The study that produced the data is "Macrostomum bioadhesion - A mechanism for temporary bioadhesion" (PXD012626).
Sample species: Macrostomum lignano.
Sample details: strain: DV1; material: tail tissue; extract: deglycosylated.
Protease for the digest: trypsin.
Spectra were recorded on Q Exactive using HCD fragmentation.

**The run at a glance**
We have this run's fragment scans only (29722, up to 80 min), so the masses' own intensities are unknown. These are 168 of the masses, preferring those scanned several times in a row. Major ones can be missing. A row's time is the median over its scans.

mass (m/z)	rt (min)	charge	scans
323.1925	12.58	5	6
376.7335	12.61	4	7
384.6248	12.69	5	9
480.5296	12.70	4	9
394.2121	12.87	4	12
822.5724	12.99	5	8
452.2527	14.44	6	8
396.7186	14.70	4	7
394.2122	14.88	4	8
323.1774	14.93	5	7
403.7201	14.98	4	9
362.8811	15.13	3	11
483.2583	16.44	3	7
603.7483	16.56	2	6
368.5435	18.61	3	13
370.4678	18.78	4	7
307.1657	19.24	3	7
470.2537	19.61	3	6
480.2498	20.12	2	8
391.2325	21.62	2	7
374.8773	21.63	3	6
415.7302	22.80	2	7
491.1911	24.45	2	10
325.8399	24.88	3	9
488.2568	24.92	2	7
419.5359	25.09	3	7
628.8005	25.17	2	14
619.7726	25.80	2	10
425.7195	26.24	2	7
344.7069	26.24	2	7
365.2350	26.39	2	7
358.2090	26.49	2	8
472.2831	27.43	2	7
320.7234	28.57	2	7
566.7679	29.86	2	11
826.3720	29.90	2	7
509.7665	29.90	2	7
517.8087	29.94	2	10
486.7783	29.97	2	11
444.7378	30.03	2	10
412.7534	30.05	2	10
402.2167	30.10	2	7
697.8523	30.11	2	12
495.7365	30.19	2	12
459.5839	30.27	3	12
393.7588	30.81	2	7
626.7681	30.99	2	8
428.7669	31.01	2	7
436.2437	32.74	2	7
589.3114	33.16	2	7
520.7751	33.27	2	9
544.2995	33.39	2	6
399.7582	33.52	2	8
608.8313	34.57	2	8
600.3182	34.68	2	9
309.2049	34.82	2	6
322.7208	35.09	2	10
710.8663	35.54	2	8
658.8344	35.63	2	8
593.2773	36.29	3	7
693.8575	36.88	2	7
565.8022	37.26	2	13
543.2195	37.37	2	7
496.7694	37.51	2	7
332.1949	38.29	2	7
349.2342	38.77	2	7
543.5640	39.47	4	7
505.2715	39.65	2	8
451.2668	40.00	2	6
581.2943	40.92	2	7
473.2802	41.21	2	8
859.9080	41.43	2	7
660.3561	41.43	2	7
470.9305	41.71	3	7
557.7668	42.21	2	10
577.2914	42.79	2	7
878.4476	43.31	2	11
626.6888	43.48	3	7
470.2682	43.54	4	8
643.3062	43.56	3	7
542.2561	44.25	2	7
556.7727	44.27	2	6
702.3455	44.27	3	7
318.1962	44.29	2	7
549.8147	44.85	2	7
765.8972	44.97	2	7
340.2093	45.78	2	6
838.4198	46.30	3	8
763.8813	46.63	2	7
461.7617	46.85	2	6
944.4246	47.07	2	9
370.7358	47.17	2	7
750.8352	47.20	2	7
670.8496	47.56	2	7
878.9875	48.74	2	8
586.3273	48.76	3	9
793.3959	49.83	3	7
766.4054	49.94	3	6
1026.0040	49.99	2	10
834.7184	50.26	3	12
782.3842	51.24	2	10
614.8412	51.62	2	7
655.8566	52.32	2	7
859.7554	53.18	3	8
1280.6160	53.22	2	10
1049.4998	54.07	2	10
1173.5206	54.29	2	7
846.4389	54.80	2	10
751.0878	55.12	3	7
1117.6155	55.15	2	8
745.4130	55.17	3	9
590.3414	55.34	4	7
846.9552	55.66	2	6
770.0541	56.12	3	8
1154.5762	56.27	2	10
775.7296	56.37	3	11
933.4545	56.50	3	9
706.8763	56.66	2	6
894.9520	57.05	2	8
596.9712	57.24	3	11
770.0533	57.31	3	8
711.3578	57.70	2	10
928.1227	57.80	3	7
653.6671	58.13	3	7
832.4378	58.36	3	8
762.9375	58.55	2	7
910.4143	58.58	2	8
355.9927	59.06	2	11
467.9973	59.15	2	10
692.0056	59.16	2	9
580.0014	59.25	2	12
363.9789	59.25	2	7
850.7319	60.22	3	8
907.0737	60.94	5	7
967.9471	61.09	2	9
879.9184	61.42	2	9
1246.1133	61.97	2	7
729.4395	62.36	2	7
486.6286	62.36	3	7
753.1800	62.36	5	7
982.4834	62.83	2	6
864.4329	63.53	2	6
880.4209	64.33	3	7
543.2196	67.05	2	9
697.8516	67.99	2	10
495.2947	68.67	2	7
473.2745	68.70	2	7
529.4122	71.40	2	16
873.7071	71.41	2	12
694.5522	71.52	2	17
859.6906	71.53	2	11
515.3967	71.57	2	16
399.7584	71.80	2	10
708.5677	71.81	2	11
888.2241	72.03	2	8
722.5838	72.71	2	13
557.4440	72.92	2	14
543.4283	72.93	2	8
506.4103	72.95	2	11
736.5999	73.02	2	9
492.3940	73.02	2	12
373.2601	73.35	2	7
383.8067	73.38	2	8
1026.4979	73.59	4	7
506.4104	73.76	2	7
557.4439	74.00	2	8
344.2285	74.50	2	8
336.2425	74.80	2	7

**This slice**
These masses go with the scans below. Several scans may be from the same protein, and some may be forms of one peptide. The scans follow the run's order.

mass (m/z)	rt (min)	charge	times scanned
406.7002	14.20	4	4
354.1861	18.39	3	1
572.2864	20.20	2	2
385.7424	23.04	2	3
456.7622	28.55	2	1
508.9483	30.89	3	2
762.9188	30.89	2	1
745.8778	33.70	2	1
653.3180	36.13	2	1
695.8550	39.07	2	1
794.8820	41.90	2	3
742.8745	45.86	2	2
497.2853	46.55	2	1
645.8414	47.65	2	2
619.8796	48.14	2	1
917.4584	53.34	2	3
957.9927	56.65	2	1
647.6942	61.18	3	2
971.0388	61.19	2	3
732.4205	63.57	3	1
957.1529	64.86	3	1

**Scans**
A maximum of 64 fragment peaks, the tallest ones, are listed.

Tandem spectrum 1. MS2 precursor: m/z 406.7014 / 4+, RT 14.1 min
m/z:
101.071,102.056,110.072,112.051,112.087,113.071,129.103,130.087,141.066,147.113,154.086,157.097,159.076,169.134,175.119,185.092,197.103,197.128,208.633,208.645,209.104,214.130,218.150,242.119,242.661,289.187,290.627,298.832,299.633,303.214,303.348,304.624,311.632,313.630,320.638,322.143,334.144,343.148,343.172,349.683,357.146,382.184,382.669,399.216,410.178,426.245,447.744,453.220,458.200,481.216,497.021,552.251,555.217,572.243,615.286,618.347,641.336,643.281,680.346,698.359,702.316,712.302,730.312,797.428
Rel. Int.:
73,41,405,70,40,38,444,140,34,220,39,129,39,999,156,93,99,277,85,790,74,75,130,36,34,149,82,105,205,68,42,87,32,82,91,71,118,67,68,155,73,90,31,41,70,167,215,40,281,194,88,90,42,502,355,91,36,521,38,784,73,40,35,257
Identified fragments: y1 +K = 147.11; y2 +A = 218.15; y3 +A = 289.19; y4 +H = 426.25; y6 +SQ = 641.34; y7 +G = 698.36; y7^2 = 349.68; y8 +V = 797.43; y8^2 = 399.22; y9^2 +P = 447.74; y9^3 = 298.83; b2 +GR = 214.13; b3 +E = 343.17; b4 +D = 458.20; b5 +N = 572.24; b6 +A = 643.28; b6^2 = 322.14; b7 +S = 730.31; y1-H2O = 129.10; y1-NH3 = 130.09; y7-H2O = 680.35; b2-NH3 = 197.10; b5-NH3 = 555.22; b6-NH3^2 = 313.63; b7-H2O = 712.30; b7-NH3^2 = 357.15; a6 = 615.29; a7 = 702.32; int AS-H2O = 141.07; int VG = 157.10; int AS = 159.08; int PV-CO = 169.13; int SP = 185.09; int PV = 197.13; int HA = 209.10; int GSQH = 410.18; immonium Q = 101.07; immonium E = 102.06; immonium H = 110.07; immonium R-NH3 = 112.09
Suggested sequence: GREDNASPVGSQHAAK
ID confidence: firm, 99%

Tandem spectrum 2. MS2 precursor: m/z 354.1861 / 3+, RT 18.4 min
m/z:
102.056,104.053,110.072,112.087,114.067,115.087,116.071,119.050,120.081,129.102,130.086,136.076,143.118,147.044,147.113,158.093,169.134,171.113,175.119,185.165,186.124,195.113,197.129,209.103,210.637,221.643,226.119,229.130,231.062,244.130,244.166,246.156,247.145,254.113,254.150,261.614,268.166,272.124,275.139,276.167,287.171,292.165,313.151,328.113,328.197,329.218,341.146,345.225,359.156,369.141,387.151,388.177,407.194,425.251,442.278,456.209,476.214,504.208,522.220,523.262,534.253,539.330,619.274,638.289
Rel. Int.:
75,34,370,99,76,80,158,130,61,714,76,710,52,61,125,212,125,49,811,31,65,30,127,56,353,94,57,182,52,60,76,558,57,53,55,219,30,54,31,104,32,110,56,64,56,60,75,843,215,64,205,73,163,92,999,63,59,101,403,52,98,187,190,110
Identified fragments: y1 +R = 175.12; y2 +A = 246.16; y3 +V = 345.23; y4 +P = 442.28; y4^2 = 221.64; y5 +P = 539.33; b2 +YK = 292.17; b3 +D = 407.19; b4 +D = 522.22; b4^2 = 261.61; b5 +P = 619.27; y1-NH3 = 158.09; y2-NH3 = 229.13; y3-NH3 = 328.20; y4-NH3 = 425.25; b2-NH3 = 275.14; b4-H2O = 504.21; int VA-CO = 143.12; int PV-CO = 169.13; int VA = 171.11; int PP = 195.11; int PV = 197.13; int DD = 231.06; int KD = 244.13; int PVA = 268.17; int DDP = 328.11; int KDD = 359.16; int KDDP = 456.21; immonium R-NH3 = 112.09; immonium Y = 136.08
Suggested sequence: YKDDPPVAR
ID confidence: good, 90%
Alternative assignments: KYDDPPVAR [speculative, 5%]
Two adjacent residues could be the other way round.

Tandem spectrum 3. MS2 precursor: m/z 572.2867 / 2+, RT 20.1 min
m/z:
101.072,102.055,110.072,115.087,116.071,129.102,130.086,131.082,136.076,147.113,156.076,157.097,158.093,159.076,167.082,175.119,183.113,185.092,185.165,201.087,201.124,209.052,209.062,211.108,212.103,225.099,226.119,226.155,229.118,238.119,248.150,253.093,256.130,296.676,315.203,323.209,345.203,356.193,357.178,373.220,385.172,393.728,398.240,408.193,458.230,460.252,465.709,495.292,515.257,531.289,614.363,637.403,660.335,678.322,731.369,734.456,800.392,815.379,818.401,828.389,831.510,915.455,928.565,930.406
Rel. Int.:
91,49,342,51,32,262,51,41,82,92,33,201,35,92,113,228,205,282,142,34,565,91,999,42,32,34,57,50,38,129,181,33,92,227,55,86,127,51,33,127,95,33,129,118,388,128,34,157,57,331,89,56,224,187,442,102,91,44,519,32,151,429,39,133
Identified fragments: y1 +R = 175.12; y3 +PT = 373.22; y4 +S = 460.25; y5 +A = 531.29; y6 +E = 660.34; y7 +A = 731.37; y8 +S = 818.40; y9 +P = 915.46; y9^2 = 458.23; b2 +EV = 229.12; y1-NH3 = 158.09; y3-NH3 = 356.19; y8-H2O = 800.39; b2-H2O = 211.11; a1 = 102.06; a2 = 201.12; int PSA-H2O = 238.12; int PSA = 256.13; int ASPT = 357.18; int PSAE = 385.17
Suggested sequence: EVPSAEASPTR
ID confidence: firm, 99%

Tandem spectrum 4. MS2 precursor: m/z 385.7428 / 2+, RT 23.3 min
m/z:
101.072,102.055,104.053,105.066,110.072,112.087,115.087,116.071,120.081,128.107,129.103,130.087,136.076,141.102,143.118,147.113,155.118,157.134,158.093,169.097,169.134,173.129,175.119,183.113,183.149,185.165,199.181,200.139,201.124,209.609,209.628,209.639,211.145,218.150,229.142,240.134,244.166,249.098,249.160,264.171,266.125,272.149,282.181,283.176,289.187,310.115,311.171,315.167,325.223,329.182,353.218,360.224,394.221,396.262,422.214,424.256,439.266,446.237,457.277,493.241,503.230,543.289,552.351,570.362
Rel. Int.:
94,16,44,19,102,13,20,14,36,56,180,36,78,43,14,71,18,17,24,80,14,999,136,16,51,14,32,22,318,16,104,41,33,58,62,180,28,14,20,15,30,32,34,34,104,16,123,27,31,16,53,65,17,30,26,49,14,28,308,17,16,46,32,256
Identified fragments: y1 +K = 147.11; y2 +A = 218.15; y3 +A = 289.19; y4 +A = 360.22; y5 +P = 457.28; y5^2 = 229.14; y6 +L = 570.36; b2 +TV = 201.12; y1-H2O = 129.10; y1-NH3 = 130.09; y2-H2O = 200.14; b2-H2O = 183.11; a2 = 173.13; int PA-CO = 141.10; int PA = 169.10; int LP-CO = 183.15; int LP = 211.15; int PAA = 240.13; int LPA = 282.18; int PAAA = 311.17; int LPAA = 353.22
Suggested sequence: TVLPAAAK
ID confidence: firm, 99%

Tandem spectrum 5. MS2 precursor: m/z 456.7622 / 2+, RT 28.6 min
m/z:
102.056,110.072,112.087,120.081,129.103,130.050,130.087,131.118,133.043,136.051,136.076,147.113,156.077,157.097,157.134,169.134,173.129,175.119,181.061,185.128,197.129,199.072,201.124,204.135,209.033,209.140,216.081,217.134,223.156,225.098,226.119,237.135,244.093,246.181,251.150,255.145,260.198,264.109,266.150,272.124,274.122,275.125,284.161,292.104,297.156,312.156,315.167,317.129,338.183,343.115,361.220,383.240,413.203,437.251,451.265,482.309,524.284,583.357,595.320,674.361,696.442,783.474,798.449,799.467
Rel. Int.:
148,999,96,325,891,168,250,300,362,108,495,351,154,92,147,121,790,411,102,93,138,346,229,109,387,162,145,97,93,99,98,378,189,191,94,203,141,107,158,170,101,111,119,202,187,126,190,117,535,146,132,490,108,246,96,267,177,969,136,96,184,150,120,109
Identified fragments: y1 +K = 147.11; y2 +V = 246.18; y3 +H = 383.24; y4 +V = 482.31; y5 +T = 583.36; y6 +L = 696.44; y7 +S = 783.47; b1 +[Acetyl]-S = 130.05; y1-H2O = 129.10; y1-NH3 = 130.09; b2-H2O = 199.07; b3-H2O = 312.16; b4-H2O = 413.20; a1 = 102.06; int TVH = 338.18; int TVHV = 437.25; int LTVH = 451.27; immonium H = 110.07
Suggested sequence: [Acetyl]-SSLTVHVK
ID confidence: firm, 99%

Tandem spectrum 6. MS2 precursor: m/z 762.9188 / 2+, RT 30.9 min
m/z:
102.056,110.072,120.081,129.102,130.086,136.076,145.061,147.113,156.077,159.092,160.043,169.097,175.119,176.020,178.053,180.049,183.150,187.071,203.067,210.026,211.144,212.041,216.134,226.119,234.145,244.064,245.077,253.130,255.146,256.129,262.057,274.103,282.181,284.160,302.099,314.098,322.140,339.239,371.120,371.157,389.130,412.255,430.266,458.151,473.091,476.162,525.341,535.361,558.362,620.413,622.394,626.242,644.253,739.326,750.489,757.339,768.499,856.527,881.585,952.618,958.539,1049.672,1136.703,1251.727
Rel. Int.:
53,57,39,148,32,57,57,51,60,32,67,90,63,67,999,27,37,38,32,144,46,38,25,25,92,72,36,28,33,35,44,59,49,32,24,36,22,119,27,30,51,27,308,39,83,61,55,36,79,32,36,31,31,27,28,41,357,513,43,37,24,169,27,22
Identified fragments: y1 +K = 147.11; y2 +S = 234.15; y4 +PV = 430.27; y5 +K = 558.36; y7 +PI = 768.50; y8 +L = 881.59; y9 +A = 952.62; y10 +P = 1049.67; y10^2 = 525.34; y11 +S = 1136.70; y12 +D = 1251.73; b2 +SG = 145.06; b3 +E = 274.10; b4 +D = 389.13; b5 +S = 476.16; b7 +PA = 644.25; b8 +L = 757.34; y1-H2O = 129.10; y1-NH3 = 130.09; y2-H2O = 216.13; y4-H2O = 412.26; y7-H2O = 750.49; b4-H2O = 371.12; b5-H2O = 458.15; b7-H2O = 626.24; b8-H2O = 739.33; int SPA = 256.13; int PAL = 282.18; int PVS = 284.16; int GED = 302.10; int PIK = 339.24; int DSPA = 371.16; int PIKPV = 535.36; int PALPIK = 620.41; int PIKPVS = 622.39; immonium E = 102.06
Suggested sequence: SGEDSPALPIKPVSK
ID confidence: firm, 99%

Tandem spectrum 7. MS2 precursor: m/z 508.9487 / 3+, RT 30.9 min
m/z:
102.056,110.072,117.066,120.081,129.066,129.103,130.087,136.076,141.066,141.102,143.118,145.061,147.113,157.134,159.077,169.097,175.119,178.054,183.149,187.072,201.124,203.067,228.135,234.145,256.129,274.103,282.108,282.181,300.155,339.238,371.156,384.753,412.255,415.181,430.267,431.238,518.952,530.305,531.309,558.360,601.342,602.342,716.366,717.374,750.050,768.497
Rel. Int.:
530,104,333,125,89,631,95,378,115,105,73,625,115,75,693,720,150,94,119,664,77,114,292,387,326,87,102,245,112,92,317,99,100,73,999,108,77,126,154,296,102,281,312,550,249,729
The same neutral mass as scan 6, at another charge and at about the same time. Recurring here: that scan's b2, b3, y1, y2, y4, y5 and y7.
Identified fragments: y1 +K = 147.11; y2 +S = 234.15; y4 +PV = 430.27; y5 +K = 558.36; y7 +PI = 768.50; y7^2 = 384.75; b2 +SG = 145.06; b3 +E = 274.10; y1-H2O = 129.10; y1-NH3 = 130.09; y4-H2O = 412.26; a2 = 117.07; int SPA = 256.13; int PAL = 282.18; int PIK = 339.24; int DSPA = 371.16; immonium E = 102.06
Suggested sequence: SGEDSPALPIKPVSK
ID confidence: firm, 99%

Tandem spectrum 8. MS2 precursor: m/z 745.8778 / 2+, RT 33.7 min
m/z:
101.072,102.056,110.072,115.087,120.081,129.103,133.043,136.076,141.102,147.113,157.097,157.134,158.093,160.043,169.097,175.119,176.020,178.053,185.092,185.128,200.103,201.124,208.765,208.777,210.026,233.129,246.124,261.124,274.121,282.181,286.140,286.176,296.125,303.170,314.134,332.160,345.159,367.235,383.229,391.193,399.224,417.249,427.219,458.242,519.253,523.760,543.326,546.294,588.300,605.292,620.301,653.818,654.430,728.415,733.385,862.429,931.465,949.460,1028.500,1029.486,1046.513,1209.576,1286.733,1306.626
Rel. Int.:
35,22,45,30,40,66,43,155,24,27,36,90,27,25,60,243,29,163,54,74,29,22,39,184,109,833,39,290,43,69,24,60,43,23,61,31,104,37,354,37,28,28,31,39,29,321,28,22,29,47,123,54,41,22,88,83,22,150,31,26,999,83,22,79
Identified fragments: y1 +R = 175.12; y3 +SE = 391.19; y4 +Q = 519.25; y5 +T = 620.30; y6 +I = 733.39; y7 +E = 862.43; y8 +S = 949.46; y9 +P = 1046.51; y9^2 = 523.76; y10 +Y = 1209.58; y10^2 = 605.29; y11 +P = 1306.63; y11^2 = 653.82; b2 +LA = 185.13; b3 +P = 282.18; y1-NH3 = 158.09; y9-H2O = 1028.50; y9-NH3 = 1029.49; a2 = 157.13; int AP-CO = 141.10; int PS-CO = 157.10; int AP = 169.10; int PS = 185.09; int PY-CO = 233.13; int PY = 261.12; int PSE-H2O = 296.13; int PSE = 314.13; int APY = 332.16; int PSEI = 427.22; immonium Q = 101.07; immonium E = 102.06; immonium Y = 136.08
Suggested sequence: LAPYPSEITQSER
ID confidence: firm, 99%

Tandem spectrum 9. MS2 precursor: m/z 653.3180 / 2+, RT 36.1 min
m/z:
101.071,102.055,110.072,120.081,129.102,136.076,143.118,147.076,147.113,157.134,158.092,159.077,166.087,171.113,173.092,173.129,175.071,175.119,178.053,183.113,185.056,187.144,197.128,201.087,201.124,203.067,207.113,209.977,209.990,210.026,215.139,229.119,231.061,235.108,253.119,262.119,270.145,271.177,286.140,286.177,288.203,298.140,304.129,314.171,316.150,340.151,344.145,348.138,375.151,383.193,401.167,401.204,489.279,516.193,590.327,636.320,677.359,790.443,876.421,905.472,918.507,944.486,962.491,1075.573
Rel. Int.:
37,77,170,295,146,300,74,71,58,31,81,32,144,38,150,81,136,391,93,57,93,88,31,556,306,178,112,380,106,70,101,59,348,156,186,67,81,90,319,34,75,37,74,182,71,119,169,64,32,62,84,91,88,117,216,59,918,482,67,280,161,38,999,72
Identified fragments: y1 +R = 175.12; y2 +L = 288.20; y4 +SN = 489.28; y5 +T = 590.33; y6 +S = 677.36; y7 +I = 790.44; y8 +N[Deamidated] = 905.47; y9 +G = 962.49; y10 +I = 1075.57; b2 +DD = 231.06; b3 +I = 344.15; b4 +G = 401.17; b5 +N[Deamidated] = 516.19; y1-NH3 = 158.09; y2-NH3 = 271.18; y9-H2O = 944.49; a2 = 203.07; a3 = 316.15; int IG-CO = 143.12; int IG = 171.11; int IS-CO = 173.13; int IS-H2O = 183.11; int IS = 201.12; int DI = 229.12; int DIG = 286.14
Suggested sequence: DDIGN[Deamidated]ISTSNLR
ID confidence: firm, 99%

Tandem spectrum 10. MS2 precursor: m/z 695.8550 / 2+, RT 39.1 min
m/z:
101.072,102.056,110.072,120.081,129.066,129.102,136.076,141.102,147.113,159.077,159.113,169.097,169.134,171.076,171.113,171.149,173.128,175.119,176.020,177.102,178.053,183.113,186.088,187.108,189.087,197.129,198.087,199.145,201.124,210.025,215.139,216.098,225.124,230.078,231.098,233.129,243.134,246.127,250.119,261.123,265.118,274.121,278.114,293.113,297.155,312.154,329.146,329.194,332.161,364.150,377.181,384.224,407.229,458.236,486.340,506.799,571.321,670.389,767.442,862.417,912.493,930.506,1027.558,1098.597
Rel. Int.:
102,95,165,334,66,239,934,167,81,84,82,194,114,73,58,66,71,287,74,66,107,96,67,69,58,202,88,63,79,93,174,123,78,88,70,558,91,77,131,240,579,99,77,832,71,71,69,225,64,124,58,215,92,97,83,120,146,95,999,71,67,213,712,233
Identified fragments: y1 +R = 175.12; y3 +GP = 329.19; y4 +E = 458.24; y5 +I = 571.32; y6 +V = 670.39; y7 +P = 767.44; y7^2 = 384.22; y8 +Y = 930.51; y9 +P = 1027.56; y10 +A = 1098.60; b2 +YE = 293.11; b3 +A = 364.15; y8-H2O = 912.49; a2 = 265.12; int AP-CO = 141.10; int AP = 169.10; int PV-CO = 169.13; int PV = 197.13; int IE-CO = 215.14; int IE-H2O = 225.12; int PY-CO = 233.13; int IE = 243.13; int PY = 261.12; int APY = 332.16; immonium E = 102.06; immonium Y = 136.08
Suggested sequence: YEAPYPVIEGPR
ID confidence: firm, 99%

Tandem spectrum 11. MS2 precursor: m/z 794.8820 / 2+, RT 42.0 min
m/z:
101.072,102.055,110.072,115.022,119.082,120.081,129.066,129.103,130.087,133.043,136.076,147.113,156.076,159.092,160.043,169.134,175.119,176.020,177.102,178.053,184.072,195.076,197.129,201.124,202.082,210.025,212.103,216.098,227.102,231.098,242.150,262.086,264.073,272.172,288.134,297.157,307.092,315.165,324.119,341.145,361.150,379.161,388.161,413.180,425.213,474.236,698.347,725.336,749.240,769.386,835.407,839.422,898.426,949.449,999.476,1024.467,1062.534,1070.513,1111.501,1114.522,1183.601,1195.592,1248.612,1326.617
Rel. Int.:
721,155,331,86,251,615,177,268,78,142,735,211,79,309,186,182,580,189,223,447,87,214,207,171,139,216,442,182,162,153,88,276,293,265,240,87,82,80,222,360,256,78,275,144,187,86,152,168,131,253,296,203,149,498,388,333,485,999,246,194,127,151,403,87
Identified fragments: y1 +R = 175.12; y3 +YS = 425.21; y6 +SSV = 698.35; y7 +A = 769.39; y8 +E = 898.43; y9 +T = 999.48; y10 +A = 1070.51; y11 +I = 1183.60; b4-H2O = 388.16; a2 = 177.10; int NSI-H2O = 297.16; int NSI = 315.17; immonium E = 102.06; immonium F = 120.08; immonium Y = 136.08
Suggested sequence: GFNSIATEASSVYSR
ID confidence: good, 95%
Probably co-isolated: NPEWLNGQQAFER, 2+, precursor 794.88. Ions: b2 = 212.10; b3 = 341.15; y7 = 835.41; y8 = 949.45; y9 = 1062.53; y10 = 1248.61

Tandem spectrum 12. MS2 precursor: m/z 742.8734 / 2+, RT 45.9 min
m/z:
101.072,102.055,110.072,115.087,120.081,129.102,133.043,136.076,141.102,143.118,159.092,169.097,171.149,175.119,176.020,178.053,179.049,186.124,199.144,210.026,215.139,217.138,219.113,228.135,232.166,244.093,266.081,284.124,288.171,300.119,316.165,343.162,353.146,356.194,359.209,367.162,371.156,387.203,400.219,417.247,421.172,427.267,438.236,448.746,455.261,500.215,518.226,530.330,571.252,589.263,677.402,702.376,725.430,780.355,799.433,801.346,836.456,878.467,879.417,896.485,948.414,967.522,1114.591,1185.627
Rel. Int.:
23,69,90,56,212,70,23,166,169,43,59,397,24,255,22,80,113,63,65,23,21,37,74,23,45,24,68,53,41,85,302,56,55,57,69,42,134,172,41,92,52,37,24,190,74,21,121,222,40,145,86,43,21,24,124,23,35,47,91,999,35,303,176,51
Identified fragments: y1 +R = 175.12; y3 +LE = 417.25; y4 +L = 530.33; y6 +GD = 702.38; y7 +P = 799.43; y7^2 = 400.22; y8 +P = 896.49; y8^2 = 448.75; y9 +A = 967.52; y10 +F = 1114.59; y11 +A = 1185.63; b3 +SDP = 300.12; b4 +A = 371.16; b5 +F = 518.23; b6 +A = 589.26; y8-H2O = 878.47; b4-H2O = 353.15; b5-H2O = 500.22; b6-H2O = 571.25; a4 = 343.16; int PA-CO = 141.10; int PA = 169.10; int AF = 219.11; int DPA = 284.12; int PAF = 316.17; int PPGD = 367.16; int PAFA = 387.20; immonium E = 102.06; immonium F = 120.08
Suggested sequence: SDPAFAPPGDLLER
ID confidence: firm, 99%

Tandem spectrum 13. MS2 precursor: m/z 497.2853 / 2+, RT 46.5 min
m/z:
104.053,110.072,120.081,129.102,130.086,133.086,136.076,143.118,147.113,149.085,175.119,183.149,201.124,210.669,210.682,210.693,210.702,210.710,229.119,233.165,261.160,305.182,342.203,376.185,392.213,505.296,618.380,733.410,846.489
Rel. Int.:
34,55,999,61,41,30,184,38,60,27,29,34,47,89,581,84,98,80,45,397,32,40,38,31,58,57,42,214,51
Identified fragments: y1 +K = 147.11; y3 +SA = 305.18; y4 +S = 392.21; y5 +L = 505.30; y6 +I = 618.38; y7 +D = 733.41; y8 +L = 846.49; b2 +FL = 261.16; b3 +D = 376.19; y1-H2O = 129.10; y1-NH3 = 130.09; y2-NH3 = 201.12; a2 = 233.17; int LD = 229.12; int LDI = 342.20; immonium F = 120.08
Suggested sequence: FLDILSSAK
ID confidence: firm, 99%

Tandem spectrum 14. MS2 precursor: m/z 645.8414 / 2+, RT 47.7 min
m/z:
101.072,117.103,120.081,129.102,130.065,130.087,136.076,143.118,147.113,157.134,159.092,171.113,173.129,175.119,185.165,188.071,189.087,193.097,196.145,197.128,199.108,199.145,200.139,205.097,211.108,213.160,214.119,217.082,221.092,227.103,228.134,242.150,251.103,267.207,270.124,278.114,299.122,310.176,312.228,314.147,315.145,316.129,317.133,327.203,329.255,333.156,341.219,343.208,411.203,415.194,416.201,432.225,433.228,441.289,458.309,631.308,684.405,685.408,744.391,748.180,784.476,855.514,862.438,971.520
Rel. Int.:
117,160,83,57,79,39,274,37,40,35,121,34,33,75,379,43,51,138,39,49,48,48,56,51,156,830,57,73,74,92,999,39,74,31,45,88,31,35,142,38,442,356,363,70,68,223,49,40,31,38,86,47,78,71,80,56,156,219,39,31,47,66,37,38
Identified fragments: no ion series assigned
Suggested sequence: no confident match

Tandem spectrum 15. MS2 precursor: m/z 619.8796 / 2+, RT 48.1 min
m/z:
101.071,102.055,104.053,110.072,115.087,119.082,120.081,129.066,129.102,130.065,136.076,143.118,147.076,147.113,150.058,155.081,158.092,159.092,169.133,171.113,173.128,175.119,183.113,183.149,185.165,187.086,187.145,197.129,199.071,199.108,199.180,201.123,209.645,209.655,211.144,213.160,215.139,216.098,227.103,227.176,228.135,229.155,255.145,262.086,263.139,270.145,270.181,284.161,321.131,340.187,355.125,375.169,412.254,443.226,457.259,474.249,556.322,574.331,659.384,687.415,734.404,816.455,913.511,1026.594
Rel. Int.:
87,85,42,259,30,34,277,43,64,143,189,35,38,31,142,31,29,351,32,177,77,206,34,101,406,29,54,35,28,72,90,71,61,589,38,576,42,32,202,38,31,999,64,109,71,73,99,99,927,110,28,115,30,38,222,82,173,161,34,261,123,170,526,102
Identified fragments: y1 +R = 175.12; y5 = 574.33; y6 +L = 687.42; y7 +E = 816.46; y8 +P = 913.51; y8^2 = 457.26; y9 +L = 1026.59; b2 +IV = 213.16; y1-NH3 = 158.09; y5-H2O = 556.32; a2 = 185.17; int LPE = 340.19; immonium E = 102.06
Suggested sequence: IVLPELATNIR
ID confidence: good, 90%

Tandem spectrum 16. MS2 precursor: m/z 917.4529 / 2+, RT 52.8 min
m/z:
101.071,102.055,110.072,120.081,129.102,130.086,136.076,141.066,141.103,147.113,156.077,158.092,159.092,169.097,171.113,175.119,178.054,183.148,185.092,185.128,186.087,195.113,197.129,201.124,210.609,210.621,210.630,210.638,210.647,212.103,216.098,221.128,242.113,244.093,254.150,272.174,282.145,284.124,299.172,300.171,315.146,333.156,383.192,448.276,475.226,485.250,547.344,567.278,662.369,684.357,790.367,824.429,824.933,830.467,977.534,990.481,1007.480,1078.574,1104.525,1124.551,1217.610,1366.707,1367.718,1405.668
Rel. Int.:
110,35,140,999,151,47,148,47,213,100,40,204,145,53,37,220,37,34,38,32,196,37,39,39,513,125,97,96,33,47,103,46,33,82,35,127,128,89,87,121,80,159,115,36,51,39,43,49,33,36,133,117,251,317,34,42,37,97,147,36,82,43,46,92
Identified fragments: y1 +R = 175.12; y4 +AND = 475.23; y7 +SEV = 790.37; y9 +TV = 990.48; y10 +N = 1104.53; y11 +L = 1217.61; y13 +GM = 1405.67; b2 +IW = 300.17; b4 +QG = 485.25; y1-NH3 = 158.09; a2 = 272.17; immonium Q = 101.07; immonium E = 102.06; immonium W = 159.09
Suggested sequence: IWQGMLNTVSEVANDR with an M+1 precursor
ID confidence: firm, 99%

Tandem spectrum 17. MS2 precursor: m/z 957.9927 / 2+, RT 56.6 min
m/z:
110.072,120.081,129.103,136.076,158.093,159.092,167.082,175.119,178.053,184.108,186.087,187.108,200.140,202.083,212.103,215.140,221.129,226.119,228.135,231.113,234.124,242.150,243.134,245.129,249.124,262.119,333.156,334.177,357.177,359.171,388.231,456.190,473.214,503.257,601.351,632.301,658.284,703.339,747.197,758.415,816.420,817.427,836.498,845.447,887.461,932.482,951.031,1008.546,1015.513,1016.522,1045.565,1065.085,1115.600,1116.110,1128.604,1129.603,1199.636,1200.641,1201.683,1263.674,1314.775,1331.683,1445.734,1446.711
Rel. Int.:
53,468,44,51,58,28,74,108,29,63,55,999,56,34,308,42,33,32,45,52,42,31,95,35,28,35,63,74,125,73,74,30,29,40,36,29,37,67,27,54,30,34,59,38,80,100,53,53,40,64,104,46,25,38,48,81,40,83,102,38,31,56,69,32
Identified fragments: no ion series assigned
Suggested sequence: unassigned

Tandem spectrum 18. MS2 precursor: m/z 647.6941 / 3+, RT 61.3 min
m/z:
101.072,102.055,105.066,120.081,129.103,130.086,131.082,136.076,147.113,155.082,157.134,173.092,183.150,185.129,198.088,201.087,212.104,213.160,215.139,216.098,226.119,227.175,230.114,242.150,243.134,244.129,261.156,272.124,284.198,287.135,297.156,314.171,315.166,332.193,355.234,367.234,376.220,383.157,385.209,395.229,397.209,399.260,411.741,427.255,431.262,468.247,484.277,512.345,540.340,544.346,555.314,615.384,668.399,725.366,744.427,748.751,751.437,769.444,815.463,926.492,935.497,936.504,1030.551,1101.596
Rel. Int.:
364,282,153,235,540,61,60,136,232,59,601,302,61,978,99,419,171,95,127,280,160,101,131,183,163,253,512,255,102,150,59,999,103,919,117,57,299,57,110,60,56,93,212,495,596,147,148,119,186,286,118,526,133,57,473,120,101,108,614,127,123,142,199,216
Identified fragments: y1 +K = 147.11; y2 +N = 261.16; y2^2 = 131.08; y3 +A = 332.19; y4 +V = 431.26; y5 +L = 544.35; y6 +A = 615.38; y7 +E = 744.43; y8 +A = 815.46; y10 +SQ = 1030.55; y11 +A = 1101.60; b2 +LA = 185.13; b3 +E = 314.17; b4 +L = 427.26; b5 +L = 540.34; b6 +Q = 668.40; b7 +T = 769.44; y1-H2O = 129.10; y1-NH3 = 130.09; y2-NH3 = 244.13; y3-NH3 = 315.17; y9-NH3 = 926.49; b7-H2O = 751.44; a2 = 157.13; a4 = 399.26; a5 = 512.35; int TA-H2O = 155.08; int TA = 173.09; int SQ-H2O = 198.09; int AE = 201.09; int QT-H2O = 212.10; int LV = 213.16; int EL-CO = 215.14; int SQ = 216.10; int LL = 227.18; int QT = 230.11; int LQ = 242.15; int EL = 243.13; int AEA = 272.12; int ALV = 284.20; int ASQ = 287.14; int LLQ = 355.23; int AEAL = 385.21; int ELLQ = 484.28; immonium Q = 101.07; immonium E = 102.06
Suggested sequence: LAELLQTAASQAEALVANK
ID confidence: firm, 99%

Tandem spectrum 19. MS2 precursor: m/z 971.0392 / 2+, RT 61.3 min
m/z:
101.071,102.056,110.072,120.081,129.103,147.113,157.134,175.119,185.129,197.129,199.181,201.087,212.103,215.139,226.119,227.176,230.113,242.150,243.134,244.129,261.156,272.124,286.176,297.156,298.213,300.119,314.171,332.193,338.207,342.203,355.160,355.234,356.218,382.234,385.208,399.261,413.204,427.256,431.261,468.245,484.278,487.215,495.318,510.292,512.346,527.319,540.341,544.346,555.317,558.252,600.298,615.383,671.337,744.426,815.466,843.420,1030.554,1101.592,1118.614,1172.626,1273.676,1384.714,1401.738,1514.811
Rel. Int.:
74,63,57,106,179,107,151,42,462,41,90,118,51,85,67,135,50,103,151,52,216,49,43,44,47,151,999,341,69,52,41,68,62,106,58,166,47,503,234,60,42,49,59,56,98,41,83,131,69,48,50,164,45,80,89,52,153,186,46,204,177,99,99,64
The same neutral mass as scan 18, at another charge and at about the same time. The peaks in common include scan 18's y3, y4, y5, y6, y7, y8, y10 and y11.
Identified fragments: y1 +K = 147.11; y2 +N = 261.16; y3 +A = 332.19; y4 +V = 431.26; y5 +L = 544.35; y6 +A = 615.38; y7 +E = 744.43; y8 +A = 815.47; y10 +SQ = 1030.55; y11 +A = 1101.59; y12 +A = 1172.63; y13 +T = 1273.68; y14 +Q = 1401.74; y15 +L = 1514.81; b2 +LA = 185.13; b3 +E = 314.17; b4 +L = 427.26; b5 +L = 540.34; y1-H2O = 129.10; y2-NH3 = 244.13; y5-NH3 = 527.32; y14-NH3 = 1384.71; a2 = 157.13; a3 = 286.18; a4 = 399.26; a5 = 512.35; int LL-CO = 199.18; int AE = 201.09; int QT-H2O = 212.10; int EL-CO = 215.14; int LL = 227.18; int QT = 230.11; int LQ = 242.15; int EL = 243.13; int AEA = 272.12; int ELL-H2O = 338.21; int LLQ = 355.23; int ELL = 356.22; int AEAL = 385.21; int ELLQ = 484.28; immonium Q = 101.07; immonium E = 102.06
Suggested sequence: LAELLQTAASQAEALVANK
ID confidence: firm, 99%

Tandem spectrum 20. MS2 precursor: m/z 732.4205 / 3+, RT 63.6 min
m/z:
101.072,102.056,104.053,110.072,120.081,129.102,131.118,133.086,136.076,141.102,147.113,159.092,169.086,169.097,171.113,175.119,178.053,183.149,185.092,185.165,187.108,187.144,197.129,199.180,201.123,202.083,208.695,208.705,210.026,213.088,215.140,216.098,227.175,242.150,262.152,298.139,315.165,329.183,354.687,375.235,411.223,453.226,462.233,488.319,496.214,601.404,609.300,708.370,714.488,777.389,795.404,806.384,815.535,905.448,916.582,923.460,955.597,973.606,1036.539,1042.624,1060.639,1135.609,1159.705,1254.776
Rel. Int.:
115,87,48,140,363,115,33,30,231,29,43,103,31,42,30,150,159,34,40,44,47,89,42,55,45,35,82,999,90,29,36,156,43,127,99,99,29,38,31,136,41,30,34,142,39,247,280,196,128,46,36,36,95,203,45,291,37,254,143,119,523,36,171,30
Identified fragments: y1 +R = 175.12; y2 +S = 262.15; y3 +I = 375.24; y4 +L = 488.32; y5 +I = 601.40; y6 +I = 714.49; y7 +T = 815.54; y8 +T = 916.58; y9 +G = 973.61; y10 +S = 1060.64; y11 +V = 1159.71; b2 +SV = 187.11; b5 +HGD = 496.21; b6 +I = 609.30; b7 +V = 708.37; b7^2 = 354.69; b8 +S = 795.40; b9 +Q = 923.46; b9^2 = 462.23; b10 +L = 1036.54; b11 +V = 1135.61; y9-H2O = 955.60; y10-H2O = 1042.62; y12-H2O = 1254.78; b2-H2O = 169.10; b8-H2O = 777.39; b9-H2O = 905.45; b9-H2O^2 = 453.23; int TI-CO = 187.14; int TI-H2O = 197.13; int II-CO = 199.18; int IS = 201.12; int TI = 215.14; int SQ = 216.10; int II = 227.18; int QL = 242.15; int VSQ = 315.17; int SQL = 329.18; immonium Q = 101.07; immonium H = 110.07
Suggested sequence: SVHGDIVSQLVSGTTIILISR
ID confidence: firm, 99%

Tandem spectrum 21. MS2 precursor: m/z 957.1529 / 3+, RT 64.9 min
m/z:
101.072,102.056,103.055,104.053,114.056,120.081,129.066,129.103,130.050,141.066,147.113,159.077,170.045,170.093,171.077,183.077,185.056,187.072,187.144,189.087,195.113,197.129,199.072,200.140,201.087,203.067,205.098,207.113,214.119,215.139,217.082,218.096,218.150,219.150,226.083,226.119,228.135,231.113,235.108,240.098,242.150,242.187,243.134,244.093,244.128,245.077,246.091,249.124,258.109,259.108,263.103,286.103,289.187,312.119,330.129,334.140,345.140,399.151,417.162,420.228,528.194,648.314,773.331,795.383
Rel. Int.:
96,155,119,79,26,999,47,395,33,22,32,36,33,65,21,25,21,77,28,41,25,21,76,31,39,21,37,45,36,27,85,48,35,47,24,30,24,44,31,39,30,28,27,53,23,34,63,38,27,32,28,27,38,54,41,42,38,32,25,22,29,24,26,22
Identified fragments: no ion series assigned
Suggested sequence: unidentified

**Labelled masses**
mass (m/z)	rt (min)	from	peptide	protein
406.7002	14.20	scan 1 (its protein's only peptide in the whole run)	GREDNASPVGSQHAAK	Protein RER1 (A0A1I8HHH0) (rests on one peptide)
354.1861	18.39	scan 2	YKDDPPVAR	Dynein heavy chain 5, axonemal (A0A1I8IQE7)
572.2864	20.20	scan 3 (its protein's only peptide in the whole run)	EVPSAEASPTR	Uncharacterized protein (A0A267GEV2) (rests on one peptide)
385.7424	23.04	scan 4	TVLPAAAK	Uncharacterized protein (A0A267G2B0)
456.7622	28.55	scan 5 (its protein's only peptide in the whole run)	[Acetyl]-SSLTVHVK	Ubiquitin carboxyl-terminal hydrolase (A0A1I8HZN0) (rests on one peptide)
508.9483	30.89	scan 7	SGEDSPALPIKPVSK	Uncharacterized protein (A0A267G2B0)
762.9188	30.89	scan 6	SGEDSPALPIKPVSK	Uncharacterized protein (A0A267G2B0)
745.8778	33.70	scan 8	LAPYPSEITQSER	Uncharacterized protein (A0A267G2B0)
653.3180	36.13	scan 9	DDIGN[Deamidated]ISTSNLR	Uncharacterized protein (A0A267G2B0)
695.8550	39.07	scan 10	YEAPYPVIEGPR	Uncharacterized protein (A0A267G2B0)
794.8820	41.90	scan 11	GFNSIATEASSVYSR	Uncharacterized protein (A0A267G7W6)
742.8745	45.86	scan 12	SDPAFAPPGDLLER	Uncharacterized protein (A0A267G2B0)
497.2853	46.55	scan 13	FLDILSSAK	Dynein heavy chain 5, axonemal (A0A1I8IQE7)
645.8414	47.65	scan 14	not assigned	-
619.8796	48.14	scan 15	IVLPELATNIR	Uncharacterized protein (A0A267G2B0)
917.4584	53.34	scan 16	IWQGMLNTVSEVANDR with an M+1 precursor	Dynein heavy chain 5, axonemal (A0A1I8IQE7)
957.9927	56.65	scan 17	not assigned	-
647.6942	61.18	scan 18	LAELLQTAASQAEALVANK	Uncharacterized protein (A0A267G2B0)
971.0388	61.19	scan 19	LAELLQTAASQAEALVANK	Uncharacterized protein (A0A267G2B0)
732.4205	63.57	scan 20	SVHGDIVSQLVSGTTIILISR	Uncharacterized protein (A0A267G7W6)
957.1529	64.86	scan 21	not assigned	-

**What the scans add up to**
- Scans 2, 13 and 16: 3 peptides of Dynein heavy chain 5, axonemal (A0A1I8IQE7). These scans cover residues 392-400, 795-803 and 2938-2953 of its 4755 residues.
- Scans 4, 6, 7, 8, 9, 10, 12, 15, 18 and 19: 8 peptides of Uncharacterized protein (BOX15_Mlig008774g1, A0A267G2B0). These scans cover residues 75-89, 116-128, 258-265, 271-282, 348-370, 515-528 and 539-557 of its 588 residues.
- Scans 11 and 20: 2 peptides of Uncharacterized protein (BOX15_Mlig027612g2, A0A267G7W6). These scans cover residues 79-114 of its 241 residues.